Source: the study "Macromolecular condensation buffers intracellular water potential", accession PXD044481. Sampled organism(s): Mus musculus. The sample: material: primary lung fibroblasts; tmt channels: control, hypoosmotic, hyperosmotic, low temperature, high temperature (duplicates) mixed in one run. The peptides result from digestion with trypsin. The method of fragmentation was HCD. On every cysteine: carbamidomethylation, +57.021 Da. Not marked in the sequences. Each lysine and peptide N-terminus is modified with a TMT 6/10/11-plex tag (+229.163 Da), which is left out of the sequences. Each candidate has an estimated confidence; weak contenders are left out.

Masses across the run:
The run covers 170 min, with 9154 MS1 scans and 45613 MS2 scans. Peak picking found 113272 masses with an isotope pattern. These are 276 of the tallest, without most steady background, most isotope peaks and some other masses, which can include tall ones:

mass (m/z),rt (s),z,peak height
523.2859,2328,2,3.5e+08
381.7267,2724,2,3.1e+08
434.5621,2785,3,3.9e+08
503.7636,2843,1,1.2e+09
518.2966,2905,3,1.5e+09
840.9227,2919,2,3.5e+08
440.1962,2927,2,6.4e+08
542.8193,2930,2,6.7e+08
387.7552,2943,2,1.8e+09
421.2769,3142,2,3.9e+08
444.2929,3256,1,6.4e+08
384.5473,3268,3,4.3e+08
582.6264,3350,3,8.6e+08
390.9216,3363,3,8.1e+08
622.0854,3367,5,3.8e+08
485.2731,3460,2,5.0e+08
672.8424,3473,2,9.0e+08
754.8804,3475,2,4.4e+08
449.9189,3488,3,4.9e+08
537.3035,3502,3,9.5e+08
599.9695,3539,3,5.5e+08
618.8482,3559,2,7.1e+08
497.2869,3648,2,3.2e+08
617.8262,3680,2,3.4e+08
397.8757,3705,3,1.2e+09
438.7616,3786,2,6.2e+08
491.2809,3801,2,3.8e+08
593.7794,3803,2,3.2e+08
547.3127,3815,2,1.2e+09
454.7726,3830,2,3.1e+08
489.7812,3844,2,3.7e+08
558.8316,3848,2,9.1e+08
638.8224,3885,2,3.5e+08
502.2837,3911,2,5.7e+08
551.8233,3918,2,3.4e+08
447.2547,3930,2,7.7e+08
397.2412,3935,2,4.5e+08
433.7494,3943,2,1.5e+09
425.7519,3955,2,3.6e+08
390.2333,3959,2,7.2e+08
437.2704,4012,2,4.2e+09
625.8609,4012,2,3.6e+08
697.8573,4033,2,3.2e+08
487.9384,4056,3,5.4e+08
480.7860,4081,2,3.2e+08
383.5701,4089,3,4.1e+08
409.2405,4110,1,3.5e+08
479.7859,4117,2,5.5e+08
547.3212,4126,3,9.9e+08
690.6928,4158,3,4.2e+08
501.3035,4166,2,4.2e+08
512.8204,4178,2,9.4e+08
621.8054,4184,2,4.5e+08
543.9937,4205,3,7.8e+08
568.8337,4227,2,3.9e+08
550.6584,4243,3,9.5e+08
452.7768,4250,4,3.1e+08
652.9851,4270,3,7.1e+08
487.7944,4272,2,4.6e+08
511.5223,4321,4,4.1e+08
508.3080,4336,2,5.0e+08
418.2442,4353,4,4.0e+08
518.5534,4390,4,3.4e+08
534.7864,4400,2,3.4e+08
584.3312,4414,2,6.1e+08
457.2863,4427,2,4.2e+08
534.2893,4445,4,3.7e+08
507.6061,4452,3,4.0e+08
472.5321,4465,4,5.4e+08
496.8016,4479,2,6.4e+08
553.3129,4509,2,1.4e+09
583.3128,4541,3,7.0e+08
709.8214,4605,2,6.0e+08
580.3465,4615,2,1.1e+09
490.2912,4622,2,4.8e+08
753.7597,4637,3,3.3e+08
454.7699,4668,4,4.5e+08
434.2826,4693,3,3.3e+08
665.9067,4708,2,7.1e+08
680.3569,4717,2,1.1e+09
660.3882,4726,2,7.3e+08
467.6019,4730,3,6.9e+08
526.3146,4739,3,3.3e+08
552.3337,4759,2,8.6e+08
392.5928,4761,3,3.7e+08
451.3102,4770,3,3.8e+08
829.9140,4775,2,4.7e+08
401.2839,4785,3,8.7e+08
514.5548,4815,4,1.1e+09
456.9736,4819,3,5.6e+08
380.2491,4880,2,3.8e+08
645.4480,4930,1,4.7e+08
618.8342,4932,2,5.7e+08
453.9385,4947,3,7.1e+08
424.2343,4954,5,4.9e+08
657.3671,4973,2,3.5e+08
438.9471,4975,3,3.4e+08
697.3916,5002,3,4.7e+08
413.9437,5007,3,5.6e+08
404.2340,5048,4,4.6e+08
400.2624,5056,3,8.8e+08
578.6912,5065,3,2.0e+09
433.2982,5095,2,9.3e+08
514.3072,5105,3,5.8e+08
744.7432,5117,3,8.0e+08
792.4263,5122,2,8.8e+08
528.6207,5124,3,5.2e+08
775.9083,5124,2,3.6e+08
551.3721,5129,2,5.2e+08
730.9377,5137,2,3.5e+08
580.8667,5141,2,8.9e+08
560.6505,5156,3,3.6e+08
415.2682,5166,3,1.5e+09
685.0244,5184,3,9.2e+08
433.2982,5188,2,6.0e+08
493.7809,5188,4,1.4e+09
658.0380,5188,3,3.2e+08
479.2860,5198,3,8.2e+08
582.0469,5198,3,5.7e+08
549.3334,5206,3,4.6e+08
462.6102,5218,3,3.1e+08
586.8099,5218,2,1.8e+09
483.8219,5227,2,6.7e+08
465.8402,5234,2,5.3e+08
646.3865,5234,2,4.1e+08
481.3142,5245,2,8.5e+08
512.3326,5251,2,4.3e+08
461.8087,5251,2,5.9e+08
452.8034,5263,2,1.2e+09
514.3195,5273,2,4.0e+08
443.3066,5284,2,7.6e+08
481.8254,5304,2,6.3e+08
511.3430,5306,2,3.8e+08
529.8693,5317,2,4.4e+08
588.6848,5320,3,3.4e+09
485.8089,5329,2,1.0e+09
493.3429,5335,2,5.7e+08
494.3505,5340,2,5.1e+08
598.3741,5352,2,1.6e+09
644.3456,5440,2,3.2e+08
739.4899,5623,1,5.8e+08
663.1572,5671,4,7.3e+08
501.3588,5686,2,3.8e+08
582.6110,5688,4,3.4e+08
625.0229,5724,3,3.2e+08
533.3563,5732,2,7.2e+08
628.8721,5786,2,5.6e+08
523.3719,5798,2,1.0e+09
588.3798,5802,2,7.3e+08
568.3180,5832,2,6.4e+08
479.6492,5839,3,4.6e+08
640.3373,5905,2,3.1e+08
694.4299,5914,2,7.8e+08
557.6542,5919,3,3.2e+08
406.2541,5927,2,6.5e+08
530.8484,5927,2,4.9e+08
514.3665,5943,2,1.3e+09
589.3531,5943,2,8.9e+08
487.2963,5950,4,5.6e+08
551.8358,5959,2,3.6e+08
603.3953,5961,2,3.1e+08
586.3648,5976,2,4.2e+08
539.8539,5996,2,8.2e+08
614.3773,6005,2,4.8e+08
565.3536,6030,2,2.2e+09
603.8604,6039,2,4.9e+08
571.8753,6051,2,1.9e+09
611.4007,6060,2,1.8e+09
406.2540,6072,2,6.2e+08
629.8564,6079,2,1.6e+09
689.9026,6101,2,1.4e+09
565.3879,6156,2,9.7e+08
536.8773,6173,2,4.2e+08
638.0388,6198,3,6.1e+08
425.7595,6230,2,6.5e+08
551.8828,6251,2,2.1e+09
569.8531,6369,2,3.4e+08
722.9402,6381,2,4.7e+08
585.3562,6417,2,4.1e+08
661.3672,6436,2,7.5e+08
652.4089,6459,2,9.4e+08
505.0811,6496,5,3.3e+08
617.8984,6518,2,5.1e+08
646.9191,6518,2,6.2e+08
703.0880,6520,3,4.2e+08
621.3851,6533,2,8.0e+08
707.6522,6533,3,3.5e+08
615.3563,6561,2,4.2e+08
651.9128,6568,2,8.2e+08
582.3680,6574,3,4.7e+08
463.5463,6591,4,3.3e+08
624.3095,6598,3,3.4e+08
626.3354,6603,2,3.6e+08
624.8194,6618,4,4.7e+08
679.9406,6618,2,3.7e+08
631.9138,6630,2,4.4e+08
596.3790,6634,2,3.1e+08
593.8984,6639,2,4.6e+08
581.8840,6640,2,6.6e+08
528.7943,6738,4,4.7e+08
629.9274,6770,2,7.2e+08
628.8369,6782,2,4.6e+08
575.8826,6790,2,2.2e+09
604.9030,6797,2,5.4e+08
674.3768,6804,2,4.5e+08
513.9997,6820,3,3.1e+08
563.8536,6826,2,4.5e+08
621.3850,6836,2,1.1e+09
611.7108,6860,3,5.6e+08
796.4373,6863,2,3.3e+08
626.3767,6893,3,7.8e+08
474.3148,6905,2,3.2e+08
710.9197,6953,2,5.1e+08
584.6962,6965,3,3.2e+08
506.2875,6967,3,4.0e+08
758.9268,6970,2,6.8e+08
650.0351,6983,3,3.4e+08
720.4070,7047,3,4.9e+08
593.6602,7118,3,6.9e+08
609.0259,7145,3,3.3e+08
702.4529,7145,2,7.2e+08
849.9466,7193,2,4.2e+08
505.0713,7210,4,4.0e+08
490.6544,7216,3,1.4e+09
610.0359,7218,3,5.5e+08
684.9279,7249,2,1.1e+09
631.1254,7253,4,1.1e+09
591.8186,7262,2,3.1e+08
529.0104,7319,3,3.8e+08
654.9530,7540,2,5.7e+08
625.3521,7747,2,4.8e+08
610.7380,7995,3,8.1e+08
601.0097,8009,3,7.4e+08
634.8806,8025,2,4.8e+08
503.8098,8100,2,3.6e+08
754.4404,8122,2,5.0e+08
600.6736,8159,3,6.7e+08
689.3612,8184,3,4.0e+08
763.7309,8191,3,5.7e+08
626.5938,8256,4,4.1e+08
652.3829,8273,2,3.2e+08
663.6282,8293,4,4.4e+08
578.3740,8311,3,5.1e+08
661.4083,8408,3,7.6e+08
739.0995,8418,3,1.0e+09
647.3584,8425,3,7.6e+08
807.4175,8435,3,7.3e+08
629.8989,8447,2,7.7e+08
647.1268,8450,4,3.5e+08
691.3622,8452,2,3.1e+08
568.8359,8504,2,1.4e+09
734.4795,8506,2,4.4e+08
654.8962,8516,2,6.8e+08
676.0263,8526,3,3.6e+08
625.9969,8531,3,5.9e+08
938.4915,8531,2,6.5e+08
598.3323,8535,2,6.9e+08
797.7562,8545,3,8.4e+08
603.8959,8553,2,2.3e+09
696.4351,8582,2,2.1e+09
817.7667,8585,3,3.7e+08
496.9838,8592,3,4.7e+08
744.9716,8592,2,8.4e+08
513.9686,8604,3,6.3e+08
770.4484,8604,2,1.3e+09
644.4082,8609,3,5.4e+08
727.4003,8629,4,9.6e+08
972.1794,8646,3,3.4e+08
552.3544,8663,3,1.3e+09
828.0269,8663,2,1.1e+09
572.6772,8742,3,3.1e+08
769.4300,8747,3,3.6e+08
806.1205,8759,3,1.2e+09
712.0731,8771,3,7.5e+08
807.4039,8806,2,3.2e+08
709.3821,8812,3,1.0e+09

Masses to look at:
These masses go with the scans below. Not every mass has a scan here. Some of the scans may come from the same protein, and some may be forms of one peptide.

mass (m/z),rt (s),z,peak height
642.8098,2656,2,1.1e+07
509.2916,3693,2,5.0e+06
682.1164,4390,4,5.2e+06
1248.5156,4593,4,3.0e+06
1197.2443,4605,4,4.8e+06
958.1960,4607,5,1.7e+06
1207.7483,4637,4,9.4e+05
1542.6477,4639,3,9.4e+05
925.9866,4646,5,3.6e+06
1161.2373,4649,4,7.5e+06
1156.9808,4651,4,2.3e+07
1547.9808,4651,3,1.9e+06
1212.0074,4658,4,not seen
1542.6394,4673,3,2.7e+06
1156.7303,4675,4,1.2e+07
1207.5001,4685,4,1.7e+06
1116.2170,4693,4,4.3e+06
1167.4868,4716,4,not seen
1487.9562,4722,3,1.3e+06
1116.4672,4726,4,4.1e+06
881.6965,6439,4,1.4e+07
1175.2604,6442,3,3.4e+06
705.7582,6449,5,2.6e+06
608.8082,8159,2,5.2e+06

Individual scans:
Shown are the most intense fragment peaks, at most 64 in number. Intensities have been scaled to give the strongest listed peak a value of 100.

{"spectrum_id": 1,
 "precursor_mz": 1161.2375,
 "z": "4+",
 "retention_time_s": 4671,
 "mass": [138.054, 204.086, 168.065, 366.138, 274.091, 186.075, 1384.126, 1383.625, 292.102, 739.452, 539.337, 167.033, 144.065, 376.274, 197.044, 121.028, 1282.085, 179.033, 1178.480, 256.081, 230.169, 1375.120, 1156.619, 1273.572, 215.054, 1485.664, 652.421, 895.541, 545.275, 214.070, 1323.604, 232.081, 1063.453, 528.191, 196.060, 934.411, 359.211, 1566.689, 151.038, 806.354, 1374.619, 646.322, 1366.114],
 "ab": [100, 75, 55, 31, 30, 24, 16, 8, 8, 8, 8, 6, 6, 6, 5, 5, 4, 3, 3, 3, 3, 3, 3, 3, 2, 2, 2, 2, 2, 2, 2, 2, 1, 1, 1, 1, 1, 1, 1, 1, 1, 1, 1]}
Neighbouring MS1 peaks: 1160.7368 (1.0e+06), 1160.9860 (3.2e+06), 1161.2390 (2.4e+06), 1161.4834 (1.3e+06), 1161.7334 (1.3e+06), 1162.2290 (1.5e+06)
Sequence: EGETCGAEDNDTCGVSLYK plus an N-glycan near 2077 Da; its composition is open, taking the precursor as the M+2 isotope peak
Conf.: good
Alternative assignments: none
Interpreted peaks:
138.054 HexNAc fragment oxonium
204.086 HexNAc oxonium
168.065 HexNAc-2H2O oxonium
366.138 HexHexNAc oxonium
186.075 HexNAc-H2O oxonium
1384.126 Y1++ isotope
1383.625 Y1++
739.452 y4
539.337 y2
144.065 HexNAc fragment oxonium
376.274 y1
1282.085 Y0++
1178.480 b9
230.169 cleaved tag
1156.619 y8
652.421 y3
895.541 y6
545.275 b3
1063.453 b8
528.191 Hex2HexNAc oxonium
934.411 b7
359.211 b1
806.354 b5
646.322 b4

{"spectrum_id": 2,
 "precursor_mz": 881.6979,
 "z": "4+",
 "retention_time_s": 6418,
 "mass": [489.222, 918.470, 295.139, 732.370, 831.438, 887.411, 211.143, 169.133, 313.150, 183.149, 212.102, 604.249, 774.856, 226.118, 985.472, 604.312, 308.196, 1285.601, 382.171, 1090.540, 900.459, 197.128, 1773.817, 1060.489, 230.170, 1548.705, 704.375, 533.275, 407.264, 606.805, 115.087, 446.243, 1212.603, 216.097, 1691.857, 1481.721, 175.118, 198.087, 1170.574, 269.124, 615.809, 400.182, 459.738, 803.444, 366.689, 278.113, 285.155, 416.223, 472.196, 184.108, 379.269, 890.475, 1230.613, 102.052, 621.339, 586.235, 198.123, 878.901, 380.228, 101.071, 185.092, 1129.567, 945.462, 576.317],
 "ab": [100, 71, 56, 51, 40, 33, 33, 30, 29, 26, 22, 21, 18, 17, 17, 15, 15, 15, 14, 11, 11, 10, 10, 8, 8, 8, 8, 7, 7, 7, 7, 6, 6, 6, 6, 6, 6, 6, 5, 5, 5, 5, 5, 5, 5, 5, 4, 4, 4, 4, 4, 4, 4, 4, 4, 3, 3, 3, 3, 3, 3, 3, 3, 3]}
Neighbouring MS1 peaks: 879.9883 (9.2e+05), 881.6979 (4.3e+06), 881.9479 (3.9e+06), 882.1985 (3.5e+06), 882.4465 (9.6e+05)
Sequence: SESAQVSPNTIPLPVPQPNTCKDN[+0.9840]GPCR via the M+1 peak
Conf.: good
Alternative assignments: none
Interpreted peaks:
489.222 y4
918.470 b7
295.139 int. PNT-H2O
732.370 b5
831.438 b6
887.411 y13++
211.143 int. IP
169.133 int. PV-CO
313.150 int. PNT
183.149 int. IP-CO
212.102 int. PN
604.249 y5
774.856 y11++
226.118 int. PQ
985.472 y15++
604.312 b4
308.196 int. PLP
1090.540 y17++
900.459 b7-H2O
197.128 int. PV
1773.817 y13
230.170 cleaved tag
1548.705 y11
704.375 a5
533.275 b3
407.264 int. PLPV
446.243 b2
1212.603 b10-H2O
216.097 int. NT
175.118 y1
198.087 int. NT-H2O
400.182 int. SPNT
803.444 a6
472.196 y4-NH3
184.108 int. PN-CO
890.475 a7
1230.613 b10
198.123 int. PQ-CO
878.901 y13-NH3++
101.071 immonium Q
185.092 int. SP
1129.567 b9
945.462 int. PNTCKD
576.317 a4

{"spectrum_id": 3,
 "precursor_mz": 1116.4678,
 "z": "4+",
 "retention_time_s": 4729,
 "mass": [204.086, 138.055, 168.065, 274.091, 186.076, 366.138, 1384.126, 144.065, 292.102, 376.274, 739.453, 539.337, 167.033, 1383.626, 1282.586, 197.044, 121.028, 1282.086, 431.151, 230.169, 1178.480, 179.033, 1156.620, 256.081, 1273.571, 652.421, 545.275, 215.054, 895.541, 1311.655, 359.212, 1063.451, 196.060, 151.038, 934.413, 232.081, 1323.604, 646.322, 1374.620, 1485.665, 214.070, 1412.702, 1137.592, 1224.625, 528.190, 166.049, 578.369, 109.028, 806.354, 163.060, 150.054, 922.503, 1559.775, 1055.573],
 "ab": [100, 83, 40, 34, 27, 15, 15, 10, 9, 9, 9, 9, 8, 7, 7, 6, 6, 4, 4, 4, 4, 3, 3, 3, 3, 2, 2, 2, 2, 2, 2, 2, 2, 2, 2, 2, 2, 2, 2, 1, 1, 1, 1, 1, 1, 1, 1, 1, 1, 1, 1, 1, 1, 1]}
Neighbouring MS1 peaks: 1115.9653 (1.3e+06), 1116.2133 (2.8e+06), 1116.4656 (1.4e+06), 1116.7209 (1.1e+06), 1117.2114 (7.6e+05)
Sequence: EGETCGAEDNDTCGVSLYK with an N-glycan of about 1899 Da, composition not settled, taking the precursor as the M+1 isotope peak
Conf.: good
Alternative assignments: none
Interpreted peaks:
204.086 HexNAc oxonium
138.055 HexNAc fragment oxonium
168.065 HexNAc-2H2O oxonium
186.076 HexNAc-H2O oxonium
366.138 HexHexNAc oxonium
1384.126 Y1++ isotope
144.065 HexNAc fragment oxonium
376.274 y1
739.453 y4
539.337 y2
1383.626 Y1++
1282.586 Y0++ isotope
1282.086 Y0++
230.169 cleaved tag
1178.480 b9
1156.620 y8
652.421 y3
545.275 b3
895.541 y6
359.212 b1
1063.451 b8
934.413 b7
646.322 b4
528.190 Hex2HexNAc oxonium
806.354 b5
1055.573 y7

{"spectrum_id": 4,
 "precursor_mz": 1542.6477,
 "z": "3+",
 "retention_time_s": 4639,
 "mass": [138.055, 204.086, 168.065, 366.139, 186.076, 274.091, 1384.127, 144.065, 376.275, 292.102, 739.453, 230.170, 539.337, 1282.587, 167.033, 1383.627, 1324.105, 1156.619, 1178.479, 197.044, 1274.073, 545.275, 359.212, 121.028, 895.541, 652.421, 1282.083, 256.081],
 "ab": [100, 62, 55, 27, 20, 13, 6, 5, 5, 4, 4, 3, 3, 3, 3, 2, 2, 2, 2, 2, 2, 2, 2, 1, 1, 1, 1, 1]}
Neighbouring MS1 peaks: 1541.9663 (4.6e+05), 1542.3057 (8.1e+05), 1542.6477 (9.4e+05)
Sequence: EGETCGAEDNDTCGVSLYK with an N-glycan of about 2061 Da, composition not settled, taking the precursor as the M+2 isotope peak
Conf.: good
Alternative assignments: none
Interpreted peaks:
138.055 HexNAc fragment oxonium
204.086 HexNAc oxonium
168.065 HexNAc-2H2O oxonium
366.139 HexHexNAc oxonium
186.076 HexNAc-H2O oxonium
1384.127 Y1++ isotope
144.065 HexNAc fragment oxonium
376.275 y1
739.453 y4
230.170 cleaved tag
539.337 y2
1282.587 Y0++ isotope
1383.627 Y1++
1156.619 y8
1178.479 b9
545.275 b3
359.212 b1
895.541 y6
652.421 y3
1282.083 Y0++

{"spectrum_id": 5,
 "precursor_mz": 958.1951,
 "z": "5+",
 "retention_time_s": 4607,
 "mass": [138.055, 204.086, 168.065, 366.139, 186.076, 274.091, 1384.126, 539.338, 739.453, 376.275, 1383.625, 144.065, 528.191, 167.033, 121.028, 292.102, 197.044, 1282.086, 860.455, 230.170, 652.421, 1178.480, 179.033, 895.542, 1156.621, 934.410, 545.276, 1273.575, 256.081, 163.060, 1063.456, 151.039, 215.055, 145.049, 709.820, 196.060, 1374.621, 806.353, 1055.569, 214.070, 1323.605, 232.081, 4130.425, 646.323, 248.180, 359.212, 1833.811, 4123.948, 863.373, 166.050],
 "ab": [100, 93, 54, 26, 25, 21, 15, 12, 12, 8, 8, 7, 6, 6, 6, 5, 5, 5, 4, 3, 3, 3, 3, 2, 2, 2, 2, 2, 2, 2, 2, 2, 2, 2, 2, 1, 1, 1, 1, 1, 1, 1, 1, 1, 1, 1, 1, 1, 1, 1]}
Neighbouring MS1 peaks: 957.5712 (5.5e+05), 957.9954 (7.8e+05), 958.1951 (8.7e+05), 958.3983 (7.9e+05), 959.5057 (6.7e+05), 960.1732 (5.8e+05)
Sequence: EGETCGAEDNDTCGVSLYK carrying about 2223 Da of N-glycan of unsettled composition, taking the precursor as the M+1 isotope peak
Conf.: good
Alternative assignments: none
Interpreted peaks:
138.055 HexNAc fragment oxonium
204.086 HexNAc oxonium
168.065 HexNAc-2H2O oxonium
366.139 HexHexNAc oxonium
186.076 HexNAc-H2O oxonium
1384.126 Y1++ isotope
539.338 y2
739.453 y4
376.275 y1
1383.625 Y1++
144.065 HexNAc fragment oxonium
528.191 Hex2HexNAc oxonium
1282.086 Y0++
230.170 cleaved tag
652.421 y3
1178.480 b9
895.542 y6
1156.621 y8
934.410 b7
545.276 b3
1063.456 b8
806.353 b5
1055.569 y7
646.323 b4
359.212 b1
863.373 b6

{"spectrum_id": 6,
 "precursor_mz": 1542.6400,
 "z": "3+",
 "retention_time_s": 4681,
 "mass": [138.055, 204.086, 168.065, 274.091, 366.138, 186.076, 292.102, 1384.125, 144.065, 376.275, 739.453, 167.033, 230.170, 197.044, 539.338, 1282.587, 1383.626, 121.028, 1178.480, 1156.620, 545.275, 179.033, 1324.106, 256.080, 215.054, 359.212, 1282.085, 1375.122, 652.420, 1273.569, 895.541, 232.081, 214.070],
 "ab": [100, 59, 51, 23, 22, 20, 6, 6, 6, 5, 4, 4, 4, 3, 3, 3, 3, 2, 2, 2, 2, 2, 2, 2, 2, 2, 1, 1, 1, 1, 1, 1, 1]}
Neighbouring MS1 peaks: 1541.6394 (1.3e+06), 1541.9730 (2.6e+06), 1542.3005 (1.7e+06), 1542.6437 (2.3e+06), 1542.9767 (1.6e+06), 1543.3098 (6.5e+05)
Sequence: EGETCGAEDNDTCGVSLYK with an N-glycan of about 2061 Da, composition not settled, taking the precursor as the M+2 isotope peak
Conf.: good
Alternative assignments: none
Interpreted peaks:
138.055 HexNAc fragment oxonium
204.086 HexNAc oxonium
168.065 HexNAc-2H2O oxonium
366.138 HexHexNAc oxonium
186.076 HexNAc-H2O oxonium
1384.125 Y1++ isotope
144.065 HexNAc fragment oxonium
376.275 y1
739.453 y4
230.170 cleaved tag
539.338 y2
1282.587 Y0++ isotope
1383.626 Y1++
1178.480 b9
1156.620 y8
545.275 b3
359.212 b1
1282.085 Y0++
652.420 y3
895.541 y6

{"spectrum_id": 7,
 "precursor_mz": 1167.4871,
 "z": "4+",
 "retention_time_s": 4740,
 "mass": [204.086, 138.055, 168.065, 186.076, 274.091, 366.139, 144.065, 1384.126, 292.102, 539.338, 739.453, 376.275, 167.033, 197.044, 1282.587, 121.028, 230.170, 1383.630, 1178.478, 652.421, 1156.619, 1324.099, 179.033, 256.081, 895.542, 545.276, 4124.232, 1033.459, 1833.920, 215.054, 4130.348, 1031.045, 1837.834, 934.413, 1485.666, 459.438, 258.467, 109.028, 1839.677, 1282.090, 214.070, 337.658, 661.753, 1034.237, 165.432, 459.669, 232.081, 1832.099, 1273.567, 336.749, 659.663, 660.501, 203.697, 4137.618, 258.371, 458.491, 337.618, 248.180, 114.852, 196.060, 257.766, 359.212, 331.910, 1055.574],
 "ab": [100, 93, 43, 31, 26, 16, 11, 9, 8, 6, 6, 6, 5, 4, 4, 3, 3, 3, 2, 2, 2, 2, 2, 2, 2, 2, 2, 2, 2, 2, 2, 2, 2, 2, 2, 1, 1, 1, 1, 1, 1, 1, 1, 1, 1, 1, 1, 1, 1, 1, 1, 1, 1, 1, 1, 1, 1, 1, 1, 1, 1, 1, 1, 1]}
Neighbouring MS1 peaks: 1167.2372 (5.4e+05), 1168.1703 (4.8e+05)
Sequence: EGETCGAEDNDTCGVSLYK plus an N-glycan near 2102 Da; its composition is open, taking the precursor as the M+2 isotope peak
Conf.: good
Alternative assignments: none
Interpreted peaks:
204.086 HexNAc oxonium
138.055 HexNAc fragment oxonium
168.065 HexNAc-2H2O oxonium
186.076 HexNAc-H2O oxonium
366.139 HexHexNAc oxonium
144.065 HexNAc fragment oxonium
539.338 y2
739.453 y4
376.275 y1
1282.587 Y0++ isotope
230.170 cleaved tag
1383.630 Y1++
1178.478 b9
652.421 y3
1156.619 y8
895.542 y6
545.276 b3
934.413 b7
1282.090 Y0++
359.212 b1
1055.574 y7

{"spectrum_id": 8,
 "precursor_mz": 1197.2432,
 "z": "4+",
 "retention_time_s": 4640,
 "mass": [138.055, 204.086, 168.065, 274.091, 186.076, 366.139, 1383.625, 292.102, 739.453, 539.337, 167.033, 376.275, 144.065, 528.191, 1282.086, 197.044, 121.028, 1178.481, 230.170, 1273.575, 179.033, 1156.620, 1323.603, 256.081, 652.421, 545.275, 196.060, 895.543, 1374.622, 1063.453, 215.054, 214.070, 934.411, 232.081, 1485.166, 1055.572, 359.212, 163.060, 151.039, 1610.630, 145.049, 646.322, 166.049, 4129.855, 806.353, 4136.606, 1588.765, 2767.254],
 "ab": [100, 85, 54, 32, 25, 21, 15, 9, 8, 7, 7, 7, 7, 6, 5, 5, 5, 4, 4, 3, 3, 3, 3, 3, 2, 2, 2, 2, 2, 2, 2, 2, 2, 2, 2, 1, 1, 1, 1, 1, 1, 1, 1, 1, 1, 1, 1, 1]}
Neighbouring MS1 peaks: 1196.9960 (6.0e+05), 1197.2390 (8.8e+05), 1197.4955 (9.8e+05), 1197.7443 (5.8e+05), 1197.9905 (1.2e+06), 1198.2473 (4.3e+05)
Sequence: EGETCGAEDNDTCGVSLYK plus an N-glycan near 2223 Da; its composition is open
Conf.: good
Alternative assignments: none
Interpreted peaks:
138.055 HexNAc fragment oxonium
204.086 HexNAc oxonium
168.065 HexNAc-2H2O oxonium
186.076 HexNAc-H2O oxonium
366.139 HexHexNAc oxonium
1383.625 Y1++
739.453 y4
539.337 y2
376.275 y1
144.065 HexNAc fragment oxonium
528.191 Hex2HexNAc oxonium
1282.086 Y0++
1178.481 b9
230.170 cleaved tag
1156.620 y8
652.421 y3
545.275 b3
895.543 y6
1063.453 b8
934.411 b7
1485.166 Y2++
1055.572 y7
359.212 b1
646.322 b4
806.353 b5

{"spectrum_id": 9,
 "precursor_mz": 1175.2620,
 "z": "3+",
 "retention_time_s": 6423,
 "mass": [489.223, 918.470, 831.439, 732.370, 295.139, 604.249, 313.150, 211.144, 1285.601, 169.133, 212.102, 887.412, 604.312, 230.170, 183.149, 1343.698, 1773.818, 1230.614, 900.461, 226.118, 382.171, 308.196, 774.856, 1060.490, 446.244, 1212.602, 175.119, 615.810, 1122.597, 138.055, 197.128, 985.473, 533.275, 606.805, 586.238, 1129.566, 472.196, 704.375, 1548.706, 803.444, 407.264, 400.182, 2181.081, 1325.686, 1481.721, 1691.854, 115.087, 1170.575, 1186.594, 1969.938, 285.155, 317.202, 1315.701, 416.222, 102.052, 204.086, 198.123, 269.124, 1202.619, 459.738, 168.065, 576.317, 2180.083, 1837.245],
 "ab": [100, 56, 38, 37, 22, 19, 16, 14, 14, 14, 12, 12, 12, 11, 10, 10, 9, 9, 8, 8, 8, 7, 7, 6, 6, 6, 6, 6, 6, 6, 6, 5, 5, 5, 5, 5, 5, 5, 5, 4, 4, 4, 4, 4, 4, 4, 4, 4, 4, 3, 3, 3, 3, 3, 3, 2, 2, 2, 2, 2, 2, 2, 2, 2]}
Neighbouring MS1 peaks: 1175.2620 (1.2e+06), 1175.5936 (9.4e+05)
Sequence: SESAQVSPNTIPLPVPQPNTCKDN[+0.9840]GPCR via the M+1 peak
Conf.: good
Alternative assignments: none
Interpreted peaks:
489.223 y4
918.470 b7
831.439 b6
732.370 b5
295.139 int. PNT-H2O
604.249 y5
313.150 int. PNT
211.144 int. IP
169.133 int. PV-CO
212.102 int. PN
887.412 y13++
604.312 b4
230.170 cleaved tag
183.149 int. IP-CO
1343.698 b11
1773.818 y13
1230.614 b10
900.461 b7-H2O
226.118 int. PQ
308.196 int. PLP
774.856 y11++
446.244 b2
1212.602 b10-H2O
175.119 y1
197.128 int. PV
985.473 y15++
533.275 b3
1129.566 b9
472.196 y4-NH3
704.375 a5
1548.706 y11
803.444 a6
407.264 int. PLPV
400.182 int. SPNT
2181.081 y17 isotope
1325.686 b11-H2O
1969.938 y15
317.202 b1
1315.701 a11
198.123 int. PQ-CO
1202.619 a10
576.317 a4
2180.083 y17

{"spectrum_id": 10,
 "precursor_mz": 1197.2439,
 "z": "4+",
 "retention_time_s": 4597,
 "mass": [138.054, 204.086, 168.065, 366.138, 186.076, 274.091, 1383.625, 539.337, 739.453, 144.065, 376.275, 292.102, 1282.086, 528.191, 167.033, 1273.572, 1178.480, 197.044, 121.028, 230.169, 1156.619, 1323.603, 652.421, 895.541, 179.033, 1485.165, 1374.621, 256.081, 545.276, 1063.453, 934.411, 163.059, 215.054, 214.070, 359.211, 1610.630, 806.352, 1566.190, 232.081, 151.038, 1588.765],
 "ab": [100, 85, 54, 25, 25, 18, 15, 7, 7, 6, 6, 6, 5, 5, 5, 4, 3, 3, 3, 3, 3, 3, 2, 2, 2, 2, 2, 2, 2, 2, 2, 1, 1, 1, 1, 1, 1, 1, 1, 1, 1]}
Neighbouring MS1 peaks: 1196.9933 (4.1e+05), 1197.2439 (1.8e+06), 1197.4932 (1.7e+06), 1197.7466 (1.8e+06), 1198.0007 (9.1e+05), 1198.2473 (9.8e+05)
Sequence: EGETCGAEDNDTCGVSLYK, glycosylated (about 2223 Da of glycan, composition uncertain)
Conf.: good
Alternative assignments: none
Interpreted peaks:
138.054 HexNAc fragment oxonium
204.086 HexNAc oxonium
168.065 HexNAc-2H2O oxonium
366.138 HexHexNAc oxonium
186.076 HexNAc-H2O oxonium
1383.625 Y1++
539.337 y2
739.453 y4
144.065 HexNAc fragment oxonium
376.275 y1
1282.086 Y0++
528.191 Hex2HexNAc oxonium
1178.480 b9
230.169 cleaved tag
1156.619 y8
652.421 y3
895.541 y6
1485.165 Y2++
545.276 b3
1063.453 b8
934.411 b7
359.211 b1
806.352 b5
1566.190 Y3++

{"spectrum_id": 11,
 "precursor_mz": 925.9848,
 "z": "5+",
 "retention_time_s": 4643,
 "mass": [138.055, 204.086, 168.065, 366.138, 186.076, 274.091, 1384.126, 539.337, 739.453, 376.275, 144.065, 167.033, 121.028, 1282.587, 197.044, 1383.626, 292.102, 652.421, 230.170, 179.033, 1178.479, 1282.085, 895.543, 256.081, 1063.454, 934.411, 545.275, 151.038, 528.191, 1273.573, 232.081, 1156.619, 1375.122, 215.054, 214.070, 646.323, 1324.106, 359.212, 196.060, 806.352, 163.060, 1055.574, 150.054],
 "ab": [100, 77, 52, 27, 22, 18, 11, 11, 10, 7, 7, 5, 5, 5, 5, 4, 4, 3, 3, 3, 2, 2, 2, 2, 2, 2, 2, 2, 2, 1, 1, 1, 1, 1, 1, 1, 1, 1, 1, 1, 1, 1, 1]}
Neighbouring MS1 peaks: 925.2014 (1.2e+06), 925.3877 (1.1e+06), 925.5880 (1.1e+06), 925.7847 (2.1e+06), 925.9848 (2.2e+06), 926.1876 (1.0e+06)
Sequence: EGETCGAEDNDTCGVSLYK, glycosylated (about 2061 Da of glycan, composition uncertain), taking the precursor as the M+2 isotope peak
Conf.: good
Alternative assignments: none
Interpreted peaks:
138.055 HexNAc fragment oxonium
204.086 HexNAc oxonium
168.065 HexNAc-2H2O oxonium
366.138 HexHexNAc oxonium
186.076 HexNAc-H2O oxonium
1384.126 Y1++ isotope
539.337 y2
739.453 y4
376.275 y1
144.065 HexNAc fragment oxonium
1282.587 Y0++ isotope
1383.626 Y1++
652.421 y3
230.170 cleaved tag
1178.479 b9
1282.085 Y0++
895.543 y6
1063.454 b8
934.411 b7
545.275 b3
528.191 Hex2HexNAc oxonium
1156.619 y8
646.323 b4
359.212 b1
806.352 b5
1055.574 y7

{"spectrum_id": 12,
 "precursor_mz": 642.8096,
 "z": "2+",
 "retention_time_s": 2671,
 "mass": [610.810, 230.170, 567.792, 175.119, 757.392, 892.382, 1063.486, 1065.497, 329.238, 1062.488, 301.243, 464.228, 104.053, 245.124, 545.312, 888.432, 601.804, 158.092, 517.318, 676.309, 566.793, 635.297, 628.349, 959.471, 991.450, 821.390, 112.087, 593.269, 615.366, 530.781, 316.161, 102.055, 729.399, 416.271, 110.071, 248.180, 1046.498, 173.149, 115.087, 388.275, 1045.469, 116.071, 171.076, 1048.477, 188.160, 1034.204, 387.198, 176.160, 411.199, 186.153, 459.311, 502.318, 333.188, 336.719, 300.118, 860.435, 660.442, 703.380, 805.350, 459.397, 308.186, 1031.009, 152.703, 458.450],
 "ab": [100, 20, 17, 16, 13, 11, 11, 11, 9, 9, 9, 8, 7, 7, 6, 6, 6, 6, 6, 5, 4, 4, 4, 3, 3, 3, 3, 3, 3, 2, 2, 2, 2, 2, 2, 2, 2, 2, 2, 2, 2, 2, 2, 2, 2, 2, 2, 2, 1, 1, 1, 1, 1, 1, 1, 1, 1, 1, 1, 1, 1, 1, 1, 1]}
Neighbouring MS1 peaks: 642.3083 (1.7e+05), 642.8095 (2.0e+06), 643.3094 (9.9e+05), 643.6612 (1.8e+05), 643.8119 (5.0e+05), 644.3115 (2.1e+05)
Sequence: VSEM[+15.9949]EMASR
Conf.: firm
Alternative assignments: none
Interpreted peaks:
610.810 prec-CH4SO++
230.170 cleaved tag
175.119 y1
757.392 b5-CH4SO
892.382 y8-CH4SO
329.238 b1
301.243 a1
464.228 y4
104.053 immonium M
245.124 y2-NH3
545.312 b3
888.432 b6-CH4SO
158.092 y1-NH3
517.318 a3
676.309 y6-CH4SO
628.349 b4-CH4SO
959.471 b7-CH4SO
821.390 b5
112.087 immonium R-NH3
593.269 y5
316.161 y3-NH3
102.055 immonium E
416.271 b2
1046.498 b8-CH4SO
388.275 a2
333.188 y3
805.350 y7-CH4SO

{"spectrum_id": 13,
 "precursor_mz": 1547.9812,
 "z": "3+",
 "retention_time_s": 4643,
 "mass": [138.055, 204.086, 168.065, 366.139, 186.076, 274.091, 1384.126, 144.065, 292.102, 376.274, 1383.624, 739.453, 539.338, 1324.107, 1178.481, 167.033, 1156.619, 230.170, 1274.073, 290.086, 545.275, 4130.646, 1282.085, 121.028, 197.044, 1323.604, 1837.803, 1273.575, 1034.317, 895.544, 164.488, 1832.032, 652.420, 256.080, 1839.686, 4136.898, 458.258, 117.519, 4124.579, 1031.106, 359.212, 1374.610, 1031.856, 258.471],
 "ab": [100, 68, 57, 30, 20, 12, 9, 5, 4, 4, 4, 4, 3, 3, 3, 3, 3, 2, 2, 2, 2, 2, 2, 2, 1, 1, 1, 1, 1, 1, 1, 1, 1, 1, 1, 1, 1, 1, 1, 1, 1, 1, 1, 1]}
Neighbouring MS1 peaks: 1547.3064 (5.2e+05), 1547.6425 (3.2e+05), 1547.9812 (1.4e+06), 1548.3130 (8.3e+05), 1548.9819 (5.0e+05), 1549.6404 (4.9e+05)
Sequence: EGETCGAEDNDTCGVSLYK carrying about 2077 Da of N-glycan of unsettled composition, taking the precursor as the M+2 isotope peak
Conf.: good
Alternative assignments: none
Interpreted peaks:
138.055 HexNAc fragment oxonium
204.086 HexNAc oxonium
168.065 HexNAc-2H2O oxonium
366.139 HexHexNAc oxonium
186.076 HexNAc-H2O oxonium
1384.126 Y1++ isotope
144.065 HexNAc fragment oxonium
376.274 y1
1383.624 Y1++
739.453 y4
539.338 y2
1178.481 b9
1156.619 y8
230.170 cleaved tag
545.275 b3
1282.085 Y0++
895.544 y6
652.420 y3
359.212 b1

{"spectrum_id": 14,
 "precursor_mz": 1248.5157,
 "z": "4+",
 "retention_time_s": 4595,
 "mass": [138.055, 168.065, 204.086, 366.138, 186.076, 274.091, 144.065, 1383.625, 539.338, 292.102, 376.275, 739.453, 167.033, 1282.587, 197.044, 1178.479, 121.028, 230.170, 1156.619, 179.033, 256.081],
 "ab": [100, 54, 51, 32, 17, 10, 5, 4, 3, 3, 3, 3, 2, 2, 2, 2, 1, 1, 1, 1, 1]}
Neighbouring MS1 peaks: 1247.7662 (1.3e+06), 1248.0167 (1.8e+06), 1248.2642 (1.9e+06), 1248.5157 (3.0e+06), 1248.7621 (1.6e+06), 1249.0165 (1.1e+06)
Sequence: none found

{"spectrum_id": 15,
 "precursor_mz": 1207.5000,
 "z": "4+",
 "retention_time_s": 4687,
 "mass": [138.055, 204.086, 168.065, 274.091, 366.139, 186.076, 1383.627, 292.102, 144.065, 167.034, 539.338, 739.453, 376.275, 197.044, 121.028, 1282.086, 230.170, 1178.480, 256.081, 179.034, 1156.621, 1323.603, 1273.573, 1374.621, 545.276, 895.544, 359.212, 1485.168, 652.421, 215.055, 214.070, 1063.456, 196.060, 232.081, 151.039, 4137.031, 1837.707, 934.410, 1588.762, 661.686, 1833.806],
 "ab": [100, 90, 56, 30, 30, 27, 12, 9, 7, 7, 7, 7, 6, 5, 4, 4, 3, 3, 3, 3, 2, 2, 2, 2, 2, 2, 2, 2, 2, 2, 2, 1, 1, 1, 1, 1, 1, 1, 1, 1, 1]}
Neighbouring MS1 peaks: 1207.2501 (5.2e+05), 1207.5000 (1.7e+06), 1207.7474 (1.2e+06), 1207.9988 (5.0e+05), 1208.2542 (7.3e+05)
Sequence: EGETCGAEDNDTCGVSLYK, glycosylated (about 2264 Da of glycan, composition uncertain)
Conf.: good
Alternative assignments: none
Interpreted peaks:
138.055 HexNAc fragment oxonium
204.086 HexNAc oxonium
168.065 HexNAc-2H2O oxonium
366.139 HexHexNAc oxonium
186.076 HexNAc-H2O oxonium
1383.627 Y1++
144.065 HexNAc fragment oxonium
539.338 y2
739.453 y4
376.275 y1
1282.086 Y0++
230.170 cleaved tag
1178.480 b9
1156.621 y8
545.276 b3
895.544 y6
359.212 b1
1485.168 Y2++
652.421 y3
1063.456 b8
934.410 b7

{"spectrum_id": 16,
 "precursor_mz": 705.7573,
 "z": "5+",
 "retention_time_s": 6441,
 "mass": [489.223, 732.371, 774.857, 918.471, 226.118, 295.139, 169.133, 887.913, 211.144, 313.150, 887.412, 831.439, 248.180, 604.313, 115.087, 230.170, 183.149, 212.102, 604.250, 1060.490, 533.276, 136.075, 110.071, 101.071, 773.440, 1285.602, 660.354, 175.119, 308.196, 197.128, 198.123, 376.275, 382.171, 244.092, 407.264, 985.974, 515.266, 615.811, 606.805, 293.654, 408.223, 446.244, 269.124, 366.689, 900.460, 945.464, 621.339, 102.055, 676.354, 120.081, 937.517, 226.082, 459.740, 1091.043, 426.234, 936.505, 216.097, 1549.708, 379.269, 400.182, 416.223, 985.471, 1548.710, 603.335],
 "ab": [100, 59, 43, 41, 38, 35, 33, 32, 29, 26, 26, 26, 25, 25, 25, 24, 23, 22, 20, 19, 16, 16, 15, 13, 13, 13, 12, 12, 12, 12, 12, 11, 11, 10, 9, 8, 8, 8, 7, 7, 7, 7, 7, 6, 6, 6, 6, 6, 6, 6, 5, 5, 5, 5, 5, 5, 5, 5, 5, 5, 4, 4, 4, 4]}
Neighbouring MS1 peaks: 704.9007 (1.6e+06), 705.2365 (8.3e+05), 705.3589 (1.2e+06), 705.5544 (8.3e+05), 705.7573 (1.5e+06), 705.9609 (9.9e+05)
Sequence: SESAQVSPNTIPLPVPQPNTCKDN[+0.9840]GPCR via the M+2 peak
Conf.: good
Alternative assignments: none
Interpreted peaks:
489.223 y4
732.371 b5
774.857 y11++
918.471 b7
295.139 int. PNT-H2O
887.913 y13++ isotope
313.150 int. PNT
887.412 y13++
831.439 b6
604.313 b4
230.170 cleaved tag
604.250 y5
533.276 b3
101.071 immonium Q
175.119 y1
308.196 int. PLP
407.264 int. PLPV
985.974 y15++ isotope
515.266 b3-H2O
446.244 b2
900.460 b7-H2O
945.464 int. PNTCKD
102.055 immonium E
426.234 int. PNTI
1549.708 y11 isotope
400.182 int. SPNT
985.471 y15++
1548.710 y11

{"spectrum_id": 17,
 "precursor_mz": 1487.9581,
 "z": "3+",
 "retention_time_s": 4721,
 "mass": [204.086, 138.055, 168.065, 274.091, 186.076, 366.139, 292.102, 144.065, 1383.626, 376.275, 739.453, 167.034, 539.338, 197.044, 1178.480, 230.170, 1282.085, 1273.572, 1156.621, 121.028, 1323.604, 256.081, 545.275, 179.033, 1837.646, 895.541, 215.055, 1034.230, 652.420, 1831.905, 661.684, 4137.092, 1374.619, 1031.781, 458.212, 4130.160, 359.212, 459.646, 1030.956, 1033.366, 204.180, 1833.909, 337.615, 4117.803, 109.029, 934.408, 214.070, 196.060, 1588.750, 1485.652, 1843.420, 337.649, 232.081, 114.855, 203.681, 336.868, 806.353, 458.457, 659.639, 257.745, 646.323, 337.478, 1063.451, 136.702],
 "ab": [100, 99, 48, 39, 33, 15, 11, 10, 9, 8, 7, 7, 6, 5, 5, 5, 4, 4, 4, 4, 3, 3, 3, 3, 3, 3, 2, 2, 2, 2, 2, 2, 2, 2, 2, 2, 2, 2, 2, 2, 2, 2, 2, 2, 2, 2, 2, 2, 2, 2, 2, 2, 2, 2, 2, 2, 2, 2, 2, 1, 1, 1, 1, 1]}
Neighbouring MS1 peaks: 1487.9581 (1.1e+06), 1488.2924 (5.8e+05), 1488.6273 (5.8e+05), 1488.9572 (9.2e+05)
Sequence: EGETCGAEDNDTCGVSLYK, glycosylated (about 1899 Da of glycan, composition uncertain)
Conf.: good
Alternative assignments: none
Interpreted peaks:
204.086 HexNAc oxonium
138.055 HexNAc fragment oxonium
168.065 HexNAc-2H2O oxonium
186.076 HexNAc-H2O oxonium
366.139 HexHexNAc oxonium
144.065 HexNAc fragment oxonium
1383.626 Y1++
376.275 y1
739.453 y4
539.338 y2
1178.480 b9
230.170 cleaved tag
1282.085 Y0++
1156.621 y8
545.275 b3
895.541 y6
652.420 y3
359.212 b1
934.408 b7
806.353 b5
646.323 b4
1063.451 b8

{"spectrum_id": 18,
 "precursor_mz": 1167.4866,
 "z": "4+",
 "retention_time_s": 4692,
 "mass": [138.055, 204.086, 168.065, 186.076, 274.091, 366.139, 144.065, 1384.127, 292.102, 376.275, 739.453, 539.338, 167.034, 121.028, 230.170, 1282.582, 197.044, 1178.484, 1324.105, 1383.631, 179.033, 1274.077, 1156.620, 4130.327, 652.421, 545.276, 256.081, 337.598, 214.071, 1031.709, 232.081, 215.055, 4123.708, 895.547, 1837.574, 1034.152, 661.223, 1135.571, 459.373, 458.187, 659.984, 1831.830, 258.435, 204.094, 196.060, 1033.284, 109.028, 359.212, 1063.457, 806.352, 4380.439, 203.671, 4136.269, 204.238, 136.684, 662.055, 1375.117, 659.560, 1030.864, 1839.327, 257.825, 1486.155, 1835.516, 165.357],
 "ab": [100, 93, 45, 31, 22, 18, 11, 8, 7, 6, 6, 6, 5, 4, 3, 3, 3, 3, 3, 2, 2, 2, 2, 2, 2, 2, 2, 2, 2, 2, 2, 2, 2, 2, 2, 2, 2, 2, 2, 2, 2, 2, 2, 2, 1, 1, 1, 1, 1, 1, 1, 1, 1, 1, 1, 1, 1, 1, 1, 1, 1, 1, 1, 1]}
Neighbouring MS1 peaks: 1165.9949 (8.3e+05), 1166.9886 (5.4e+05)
Sequence: unknown

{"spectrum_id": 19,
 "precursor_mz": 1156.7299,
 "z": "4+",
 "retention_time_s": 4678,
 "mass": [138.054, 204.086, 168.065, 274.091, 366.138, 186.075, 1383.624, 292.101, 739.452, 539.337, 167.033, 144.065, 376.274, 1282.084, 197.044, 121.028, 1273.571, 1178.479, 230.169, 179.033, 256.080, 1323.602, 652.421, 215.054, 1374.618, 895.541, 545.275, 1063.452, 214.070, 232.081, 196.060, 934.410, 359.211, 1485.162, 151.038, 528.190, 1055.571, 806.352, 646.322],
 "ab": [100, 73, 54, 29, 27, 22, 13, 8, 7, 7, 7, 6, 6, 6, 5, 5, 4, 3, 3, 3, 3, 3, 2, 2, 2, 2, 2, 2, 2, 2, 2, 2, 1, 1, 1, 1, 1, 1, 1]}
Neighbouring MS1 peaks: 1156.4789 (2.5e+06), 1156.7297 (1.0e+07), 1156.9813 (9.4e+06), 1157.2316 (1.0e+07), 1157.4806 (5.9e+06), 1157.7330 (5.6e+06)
Sequence: EGETCGAEDNDTCGVSLYK plus an N-glycan near 2061 Da; its composition is open
Conf.: good
Alternative assignments: none
Interpreted peaks:
138.054 HexNAc fragment oxonium
204.086 HexNAc oxonium
168.065 HexNAc-2H2O oxonium
366.138 HexHexNAc oxonium
186.075 HexNAc-H2O oxonium
1383.624 Y1++
739.452 y4
539.337 y2
144.065 HexNAc fragment oxonium
376.274 y1
1282.084 Y0++
1178.479 b9
230.169 cleaved tag
652.421 y3
895.541 y6
545.275 b3
1063.452 b8
934.410 b7
359.211 b1
1485.162 Y2++
528.190 Hex2HexNAc oxonium
1055.571 y7
806.352 b5
646.322 b4

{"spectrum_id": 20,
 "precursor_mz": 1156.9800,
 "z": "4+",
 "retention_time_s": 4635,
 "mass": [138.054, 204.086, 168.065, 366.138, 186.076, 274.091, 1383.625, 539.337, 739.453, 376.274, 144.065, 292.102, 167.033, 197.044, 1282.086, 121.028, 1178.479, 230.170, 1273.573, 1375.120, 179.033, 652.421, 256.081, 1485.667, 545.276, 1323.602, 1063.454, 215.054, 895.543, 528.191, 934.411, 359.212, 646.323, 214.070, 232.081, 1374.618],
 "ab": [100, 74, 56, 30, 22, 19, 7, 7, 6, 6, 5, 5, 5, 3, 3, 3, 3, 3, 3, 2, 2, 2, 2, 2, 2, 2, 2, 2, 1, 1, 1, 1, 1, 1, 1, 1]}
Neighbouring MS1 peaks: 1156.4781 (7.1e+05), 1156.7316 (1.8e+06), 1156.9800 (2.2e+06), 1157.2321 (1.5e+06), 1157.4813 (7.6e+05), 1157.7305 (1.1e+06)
Sequence: EGETCGAEDNDTCGVSLYK with an N-glycan of about 2061 Da, composition not settled, taking the precursor as the M+1 isotope peak
Conf.: good
Alternative assignments: none
Interpreted peaks:
138.054 HexNAc fragment oxonium
204.086 HexNAc oxonium
168.065 HexNAc-2H2O oxonium
366.138 HexHexNAc oxonium
186.076 HexNAc-H2O oxonium
1383.625 Y1++
539.337 y2
739.453 y4
376.274 y1
144.065 HexNAc fragment oxonium
1282.086 Y0++
1178.479 b9
230.170 cleaved tag
652.421 y3
545.276 b3
1063.454 b8
895.543 y6
528.191 Hex2HexNAc oxonium
934.411 b7
359.212 b1
646.323 b4

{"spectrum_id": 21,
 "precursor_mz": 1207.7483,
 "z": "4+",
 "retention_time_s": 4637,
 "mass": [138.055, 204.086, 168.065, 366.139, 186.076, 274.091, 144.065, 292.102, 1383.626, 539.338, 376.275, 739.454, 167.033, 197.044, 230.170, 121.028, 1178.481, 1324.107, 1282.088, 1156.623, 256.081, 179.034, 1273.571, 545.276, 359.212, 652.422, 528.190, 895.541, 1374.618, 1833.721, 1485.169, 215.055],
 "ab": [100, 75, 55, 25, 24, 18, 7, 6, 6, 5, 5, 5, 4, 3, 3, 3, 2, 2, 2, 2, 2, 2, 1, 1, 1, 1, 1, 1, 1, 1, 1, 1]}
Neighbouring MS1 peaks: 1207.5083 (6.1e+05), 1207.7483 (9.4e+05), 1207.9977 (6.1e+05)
Sequence: EGETCGAEDNDTCGVSLYK with an N-glycan of about 2264 Da, composition not settled, taking the precursor as the M+1 isotope peak
Conf.: good
Alternative assignments: none
Interpreted peaks:
138.055 HexNAc fragment oxonium
204.086 HexNAc oxonium
168.065 HexNAc-2H2O oxonium
366.139 HexHexNAc oxonium
186.076 HexNAc-H2O oxonium
144.065 HexNAc fragment oxonium
1383.626 Y1++
539.338 y2
376.275 y1
739.454 y4
230.170 cleaved tag
1178.481 b9
1282.088 Y0++
1156.623 y8
545.276 b3
359.212 b1
652.422 y3
528.190 Hex2HexNAc oxonium
895.541 y6
1485.169 Y2++

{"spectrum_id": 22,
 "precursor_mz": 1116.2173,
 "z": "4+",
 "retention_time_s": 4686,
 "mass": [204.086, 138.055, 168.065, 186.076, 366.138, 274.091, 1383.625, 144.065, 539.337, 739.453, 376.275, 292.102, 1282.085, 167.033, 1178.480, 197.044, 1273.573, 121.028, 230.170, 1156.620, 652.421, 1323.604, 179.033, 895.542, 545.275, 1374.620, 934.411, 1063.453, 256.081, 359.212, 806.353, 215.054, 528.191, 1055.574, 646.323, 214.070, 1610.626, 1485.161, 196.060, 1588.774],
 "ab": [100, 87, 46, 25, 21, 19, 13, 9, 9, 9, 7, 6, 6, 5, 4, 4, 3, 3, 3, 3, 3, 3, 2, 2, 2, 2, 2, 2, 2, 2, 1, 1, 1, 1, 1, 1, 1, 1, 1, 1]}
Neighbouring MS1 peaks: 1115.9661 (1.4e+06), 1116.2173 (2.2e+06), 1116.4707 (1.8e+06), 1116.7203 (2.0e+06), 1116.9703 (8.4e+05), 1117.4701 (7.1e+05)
Sequence: EGETCGAEDNDTCGVSLYK, glycosylated (about 1899 Da of glycan, composition uncertain)
Conf.: good
Alternative assignments: none
Interpreted peaks:
204.086 HexNAc oxonium
138.055 HexNAc fragment oxonium
168.065 HexNAc-2H2O oxonium
186.076 HexNAc-H2O oxonium
366.138 HexHexNAc oxonium
1383.625 Y1++
144.065 HexNAc fragment oxonium
539.337 y2
739.453 y4
376.275 y1
1282.085 Y0++
1178.480 b9
230.170 cleaved tag
1156.620 y8
652.421 y3
895.542 y6
545.275 b3
934.411 b7
1063.453 b8
359.212 b1
806.353 b5
528.191 Hex2HexNAc oxonium
1055.574 y7
646.323 b4
1485.161 Y2++

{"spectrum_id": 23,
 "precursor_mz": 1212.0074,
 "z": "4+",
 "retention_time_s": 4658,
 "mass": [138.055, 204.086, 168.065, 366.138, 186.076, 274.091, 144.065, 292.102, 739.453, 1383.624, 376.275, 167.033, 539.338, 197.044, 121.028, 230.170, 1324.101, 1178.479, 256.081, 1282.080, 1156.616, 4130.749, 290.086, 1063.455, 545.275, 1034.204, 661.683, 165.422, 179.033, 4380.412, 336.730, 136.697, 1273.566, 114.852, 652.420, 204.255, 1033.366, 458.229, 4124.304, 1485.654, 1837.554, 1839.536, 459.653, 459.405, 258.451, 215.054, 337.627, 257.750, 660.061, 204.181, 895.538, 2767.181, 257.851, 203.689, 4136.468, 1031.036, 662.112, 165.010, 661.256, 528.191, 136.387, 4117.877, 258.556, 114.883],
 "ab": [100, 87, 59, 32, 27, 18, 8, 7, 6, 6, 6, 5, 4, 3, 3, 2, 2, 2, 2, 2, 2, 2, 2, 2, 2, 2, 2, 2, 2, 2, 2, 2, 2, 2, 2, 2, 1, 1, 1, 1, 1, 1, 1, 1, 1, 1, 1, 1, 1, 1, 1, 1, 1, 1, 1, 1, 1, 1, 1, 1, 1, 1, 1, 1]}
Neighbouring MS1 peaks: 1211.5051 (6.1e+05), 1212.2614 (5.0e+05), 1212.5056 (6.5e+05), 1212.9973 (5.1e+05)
Sequence: EGETCGAEDNDTCGVSLYK carrying about 2280 Da of N-glycan of unsettled composition, taking the precursor as the M+2 isotope peak
Conf.: good
Alternative assignments: none
Interpreted peaks:
138.055 HexNAc fragment oxonium
204.086 HexNAc oxonium
168.065 HexNAc-2H2O oxonium
366.138 HexHexNAc oxonium
186.076 HexNAc-H2O oxonium
144.065 HexNAc fragment oxonium
739.453 y4
1383.624 Y1++
376.275 y1
539.338 y2
230.170 cleaved tag
1178.479 b9
1282.080 Y0++
1156.616 y8
1063.455 b8
545.275 b3
652.420 y3
895.538 y6
528.191 Hex2HexNAc oxonium

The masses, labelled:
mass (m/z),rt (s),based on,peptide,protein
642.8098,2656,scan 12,VSEM[+15.9949]EMASR,Fbln2
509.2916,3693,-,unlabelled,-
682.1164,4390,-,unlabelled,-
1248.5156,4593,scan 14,unlabelled,-
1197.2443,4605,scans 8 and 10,"EGETCGAEDNDTCGVSLYK, glycosylated (about 2223 Da of glycan, composition uncertain)",Fbln2
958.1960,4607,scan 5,"EGETCGAEDNDTCGVSLYK with an N-glycan of about 2223 Da, composition not settled, taking the precursor as the M+1 isotope peak",Fbln2
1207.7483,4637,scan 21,"EGETCGAEDNDTCGVSLYK, glycosylated (about 2264 Da of glycan, composition uncertain), taking the precursor as the M+1 isotope peak",Fbln2
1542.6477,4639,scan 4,"EGETCGAEDNDTCGVSLYK plus an N-glycan near 2061 Da; its composition is open, taking the precursor as the M+2 isotope peak",Fbln2
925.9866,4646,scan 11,"EGETCGAEDNDTCGVSLYK plus an N-glycan near 2061 Da; its composition is open, taking the precursor as the M+2 isotope peak",Fbln2
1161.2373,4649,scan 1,"EGETCGAEDNDTCGVSLYK, glycosylated (about 2077 Da of glycan, composition uncertain), taking the precursor as the M+2 isotope peak",Fbln2
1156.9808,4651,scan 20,"EGETCGAEDNDTCGVSLYK, glycosylated (about 2061 Da of glycan, composition uncertain), taking the precursor as the M+1 isotope peak",Fbln2
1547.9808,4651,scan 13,"EGETCGAEDNDTCGVSLYK, glycosylated (about 2077 Da of glycan, composition uncertain), taking the precursor as the M+2 isotope peak",Fbln2
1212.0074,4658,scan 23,"EGETCGAEDNDTCGVSLYK, glycosylated (about 2280 Da of glycan, composition uncertain), taking the precursor as the M+2 isotope peak",Fbln2
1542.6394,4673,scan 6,"EGETCGAEDNDTCGVSLYK carrying about 2061 Da of N-glycan of unsettled composition, taking the precursor as the M+2 isotope peak",Fbln2
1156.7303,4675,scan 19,"EGETCGAEDNDTCGVSLYK, glycosylated (about 2061 Da of glycan, composition uncertain)",Fbln2
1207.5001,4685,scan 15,"EGETCGAEDNDTCGVSLYK, glycosylated (about 2264 Da of glycan, composition uncertain)",Fbln2
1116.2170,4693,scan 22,"EGETCGAEDNDTCGVSLYK with an N-glycan of about 1899 Da, composition not settled",Fbln2
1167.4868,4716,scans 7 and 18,"EGETCGAEDNDTCGVSLYK plus an N-glycan near 2102 Da; its composition is open, taking the precursor as the M+2 isotope peak",Fbln2
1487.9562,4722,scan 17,EGETCGAEDNDTCGVSLYK carrying about 1899 Da of N-glycan of unsettled composition,Fbln2
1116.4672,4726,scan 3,"EGETCGAEDNDTCGVSLYK carrying about 1899 Da of N-glycan of unsettled composition, taking the precursor as the M+1 isotope peak",Fbln2
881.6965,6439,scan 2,SESAQVSPNTIPLPVPQPNTCKDN[+0.9840]GPCR via the M+1 peak,Fbln2
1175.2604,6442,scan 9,SESAQVSPNTIPLPVPQPNTCKDN[+0.9840]GPCR via the M+1 peak,Fbln2
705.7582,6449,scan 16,SESAQVSPNTIPLPVPQPNTCKDN[+0.9840]GPCR via the M+2 peak,Fbln2
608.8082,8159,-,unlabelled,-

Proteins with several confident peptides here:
- Scans 1, 2, 3, 4, 5, 6, 7, 8, 9, 10, 11, 12, 13, 15, 16, 17, 19, 20, 21, 22 and 23: 3 peptides of Fibulin-2 (Fbln2, P37889). These scans cover residues 488-506, 567-575 and 653-680 of its 1221 residues.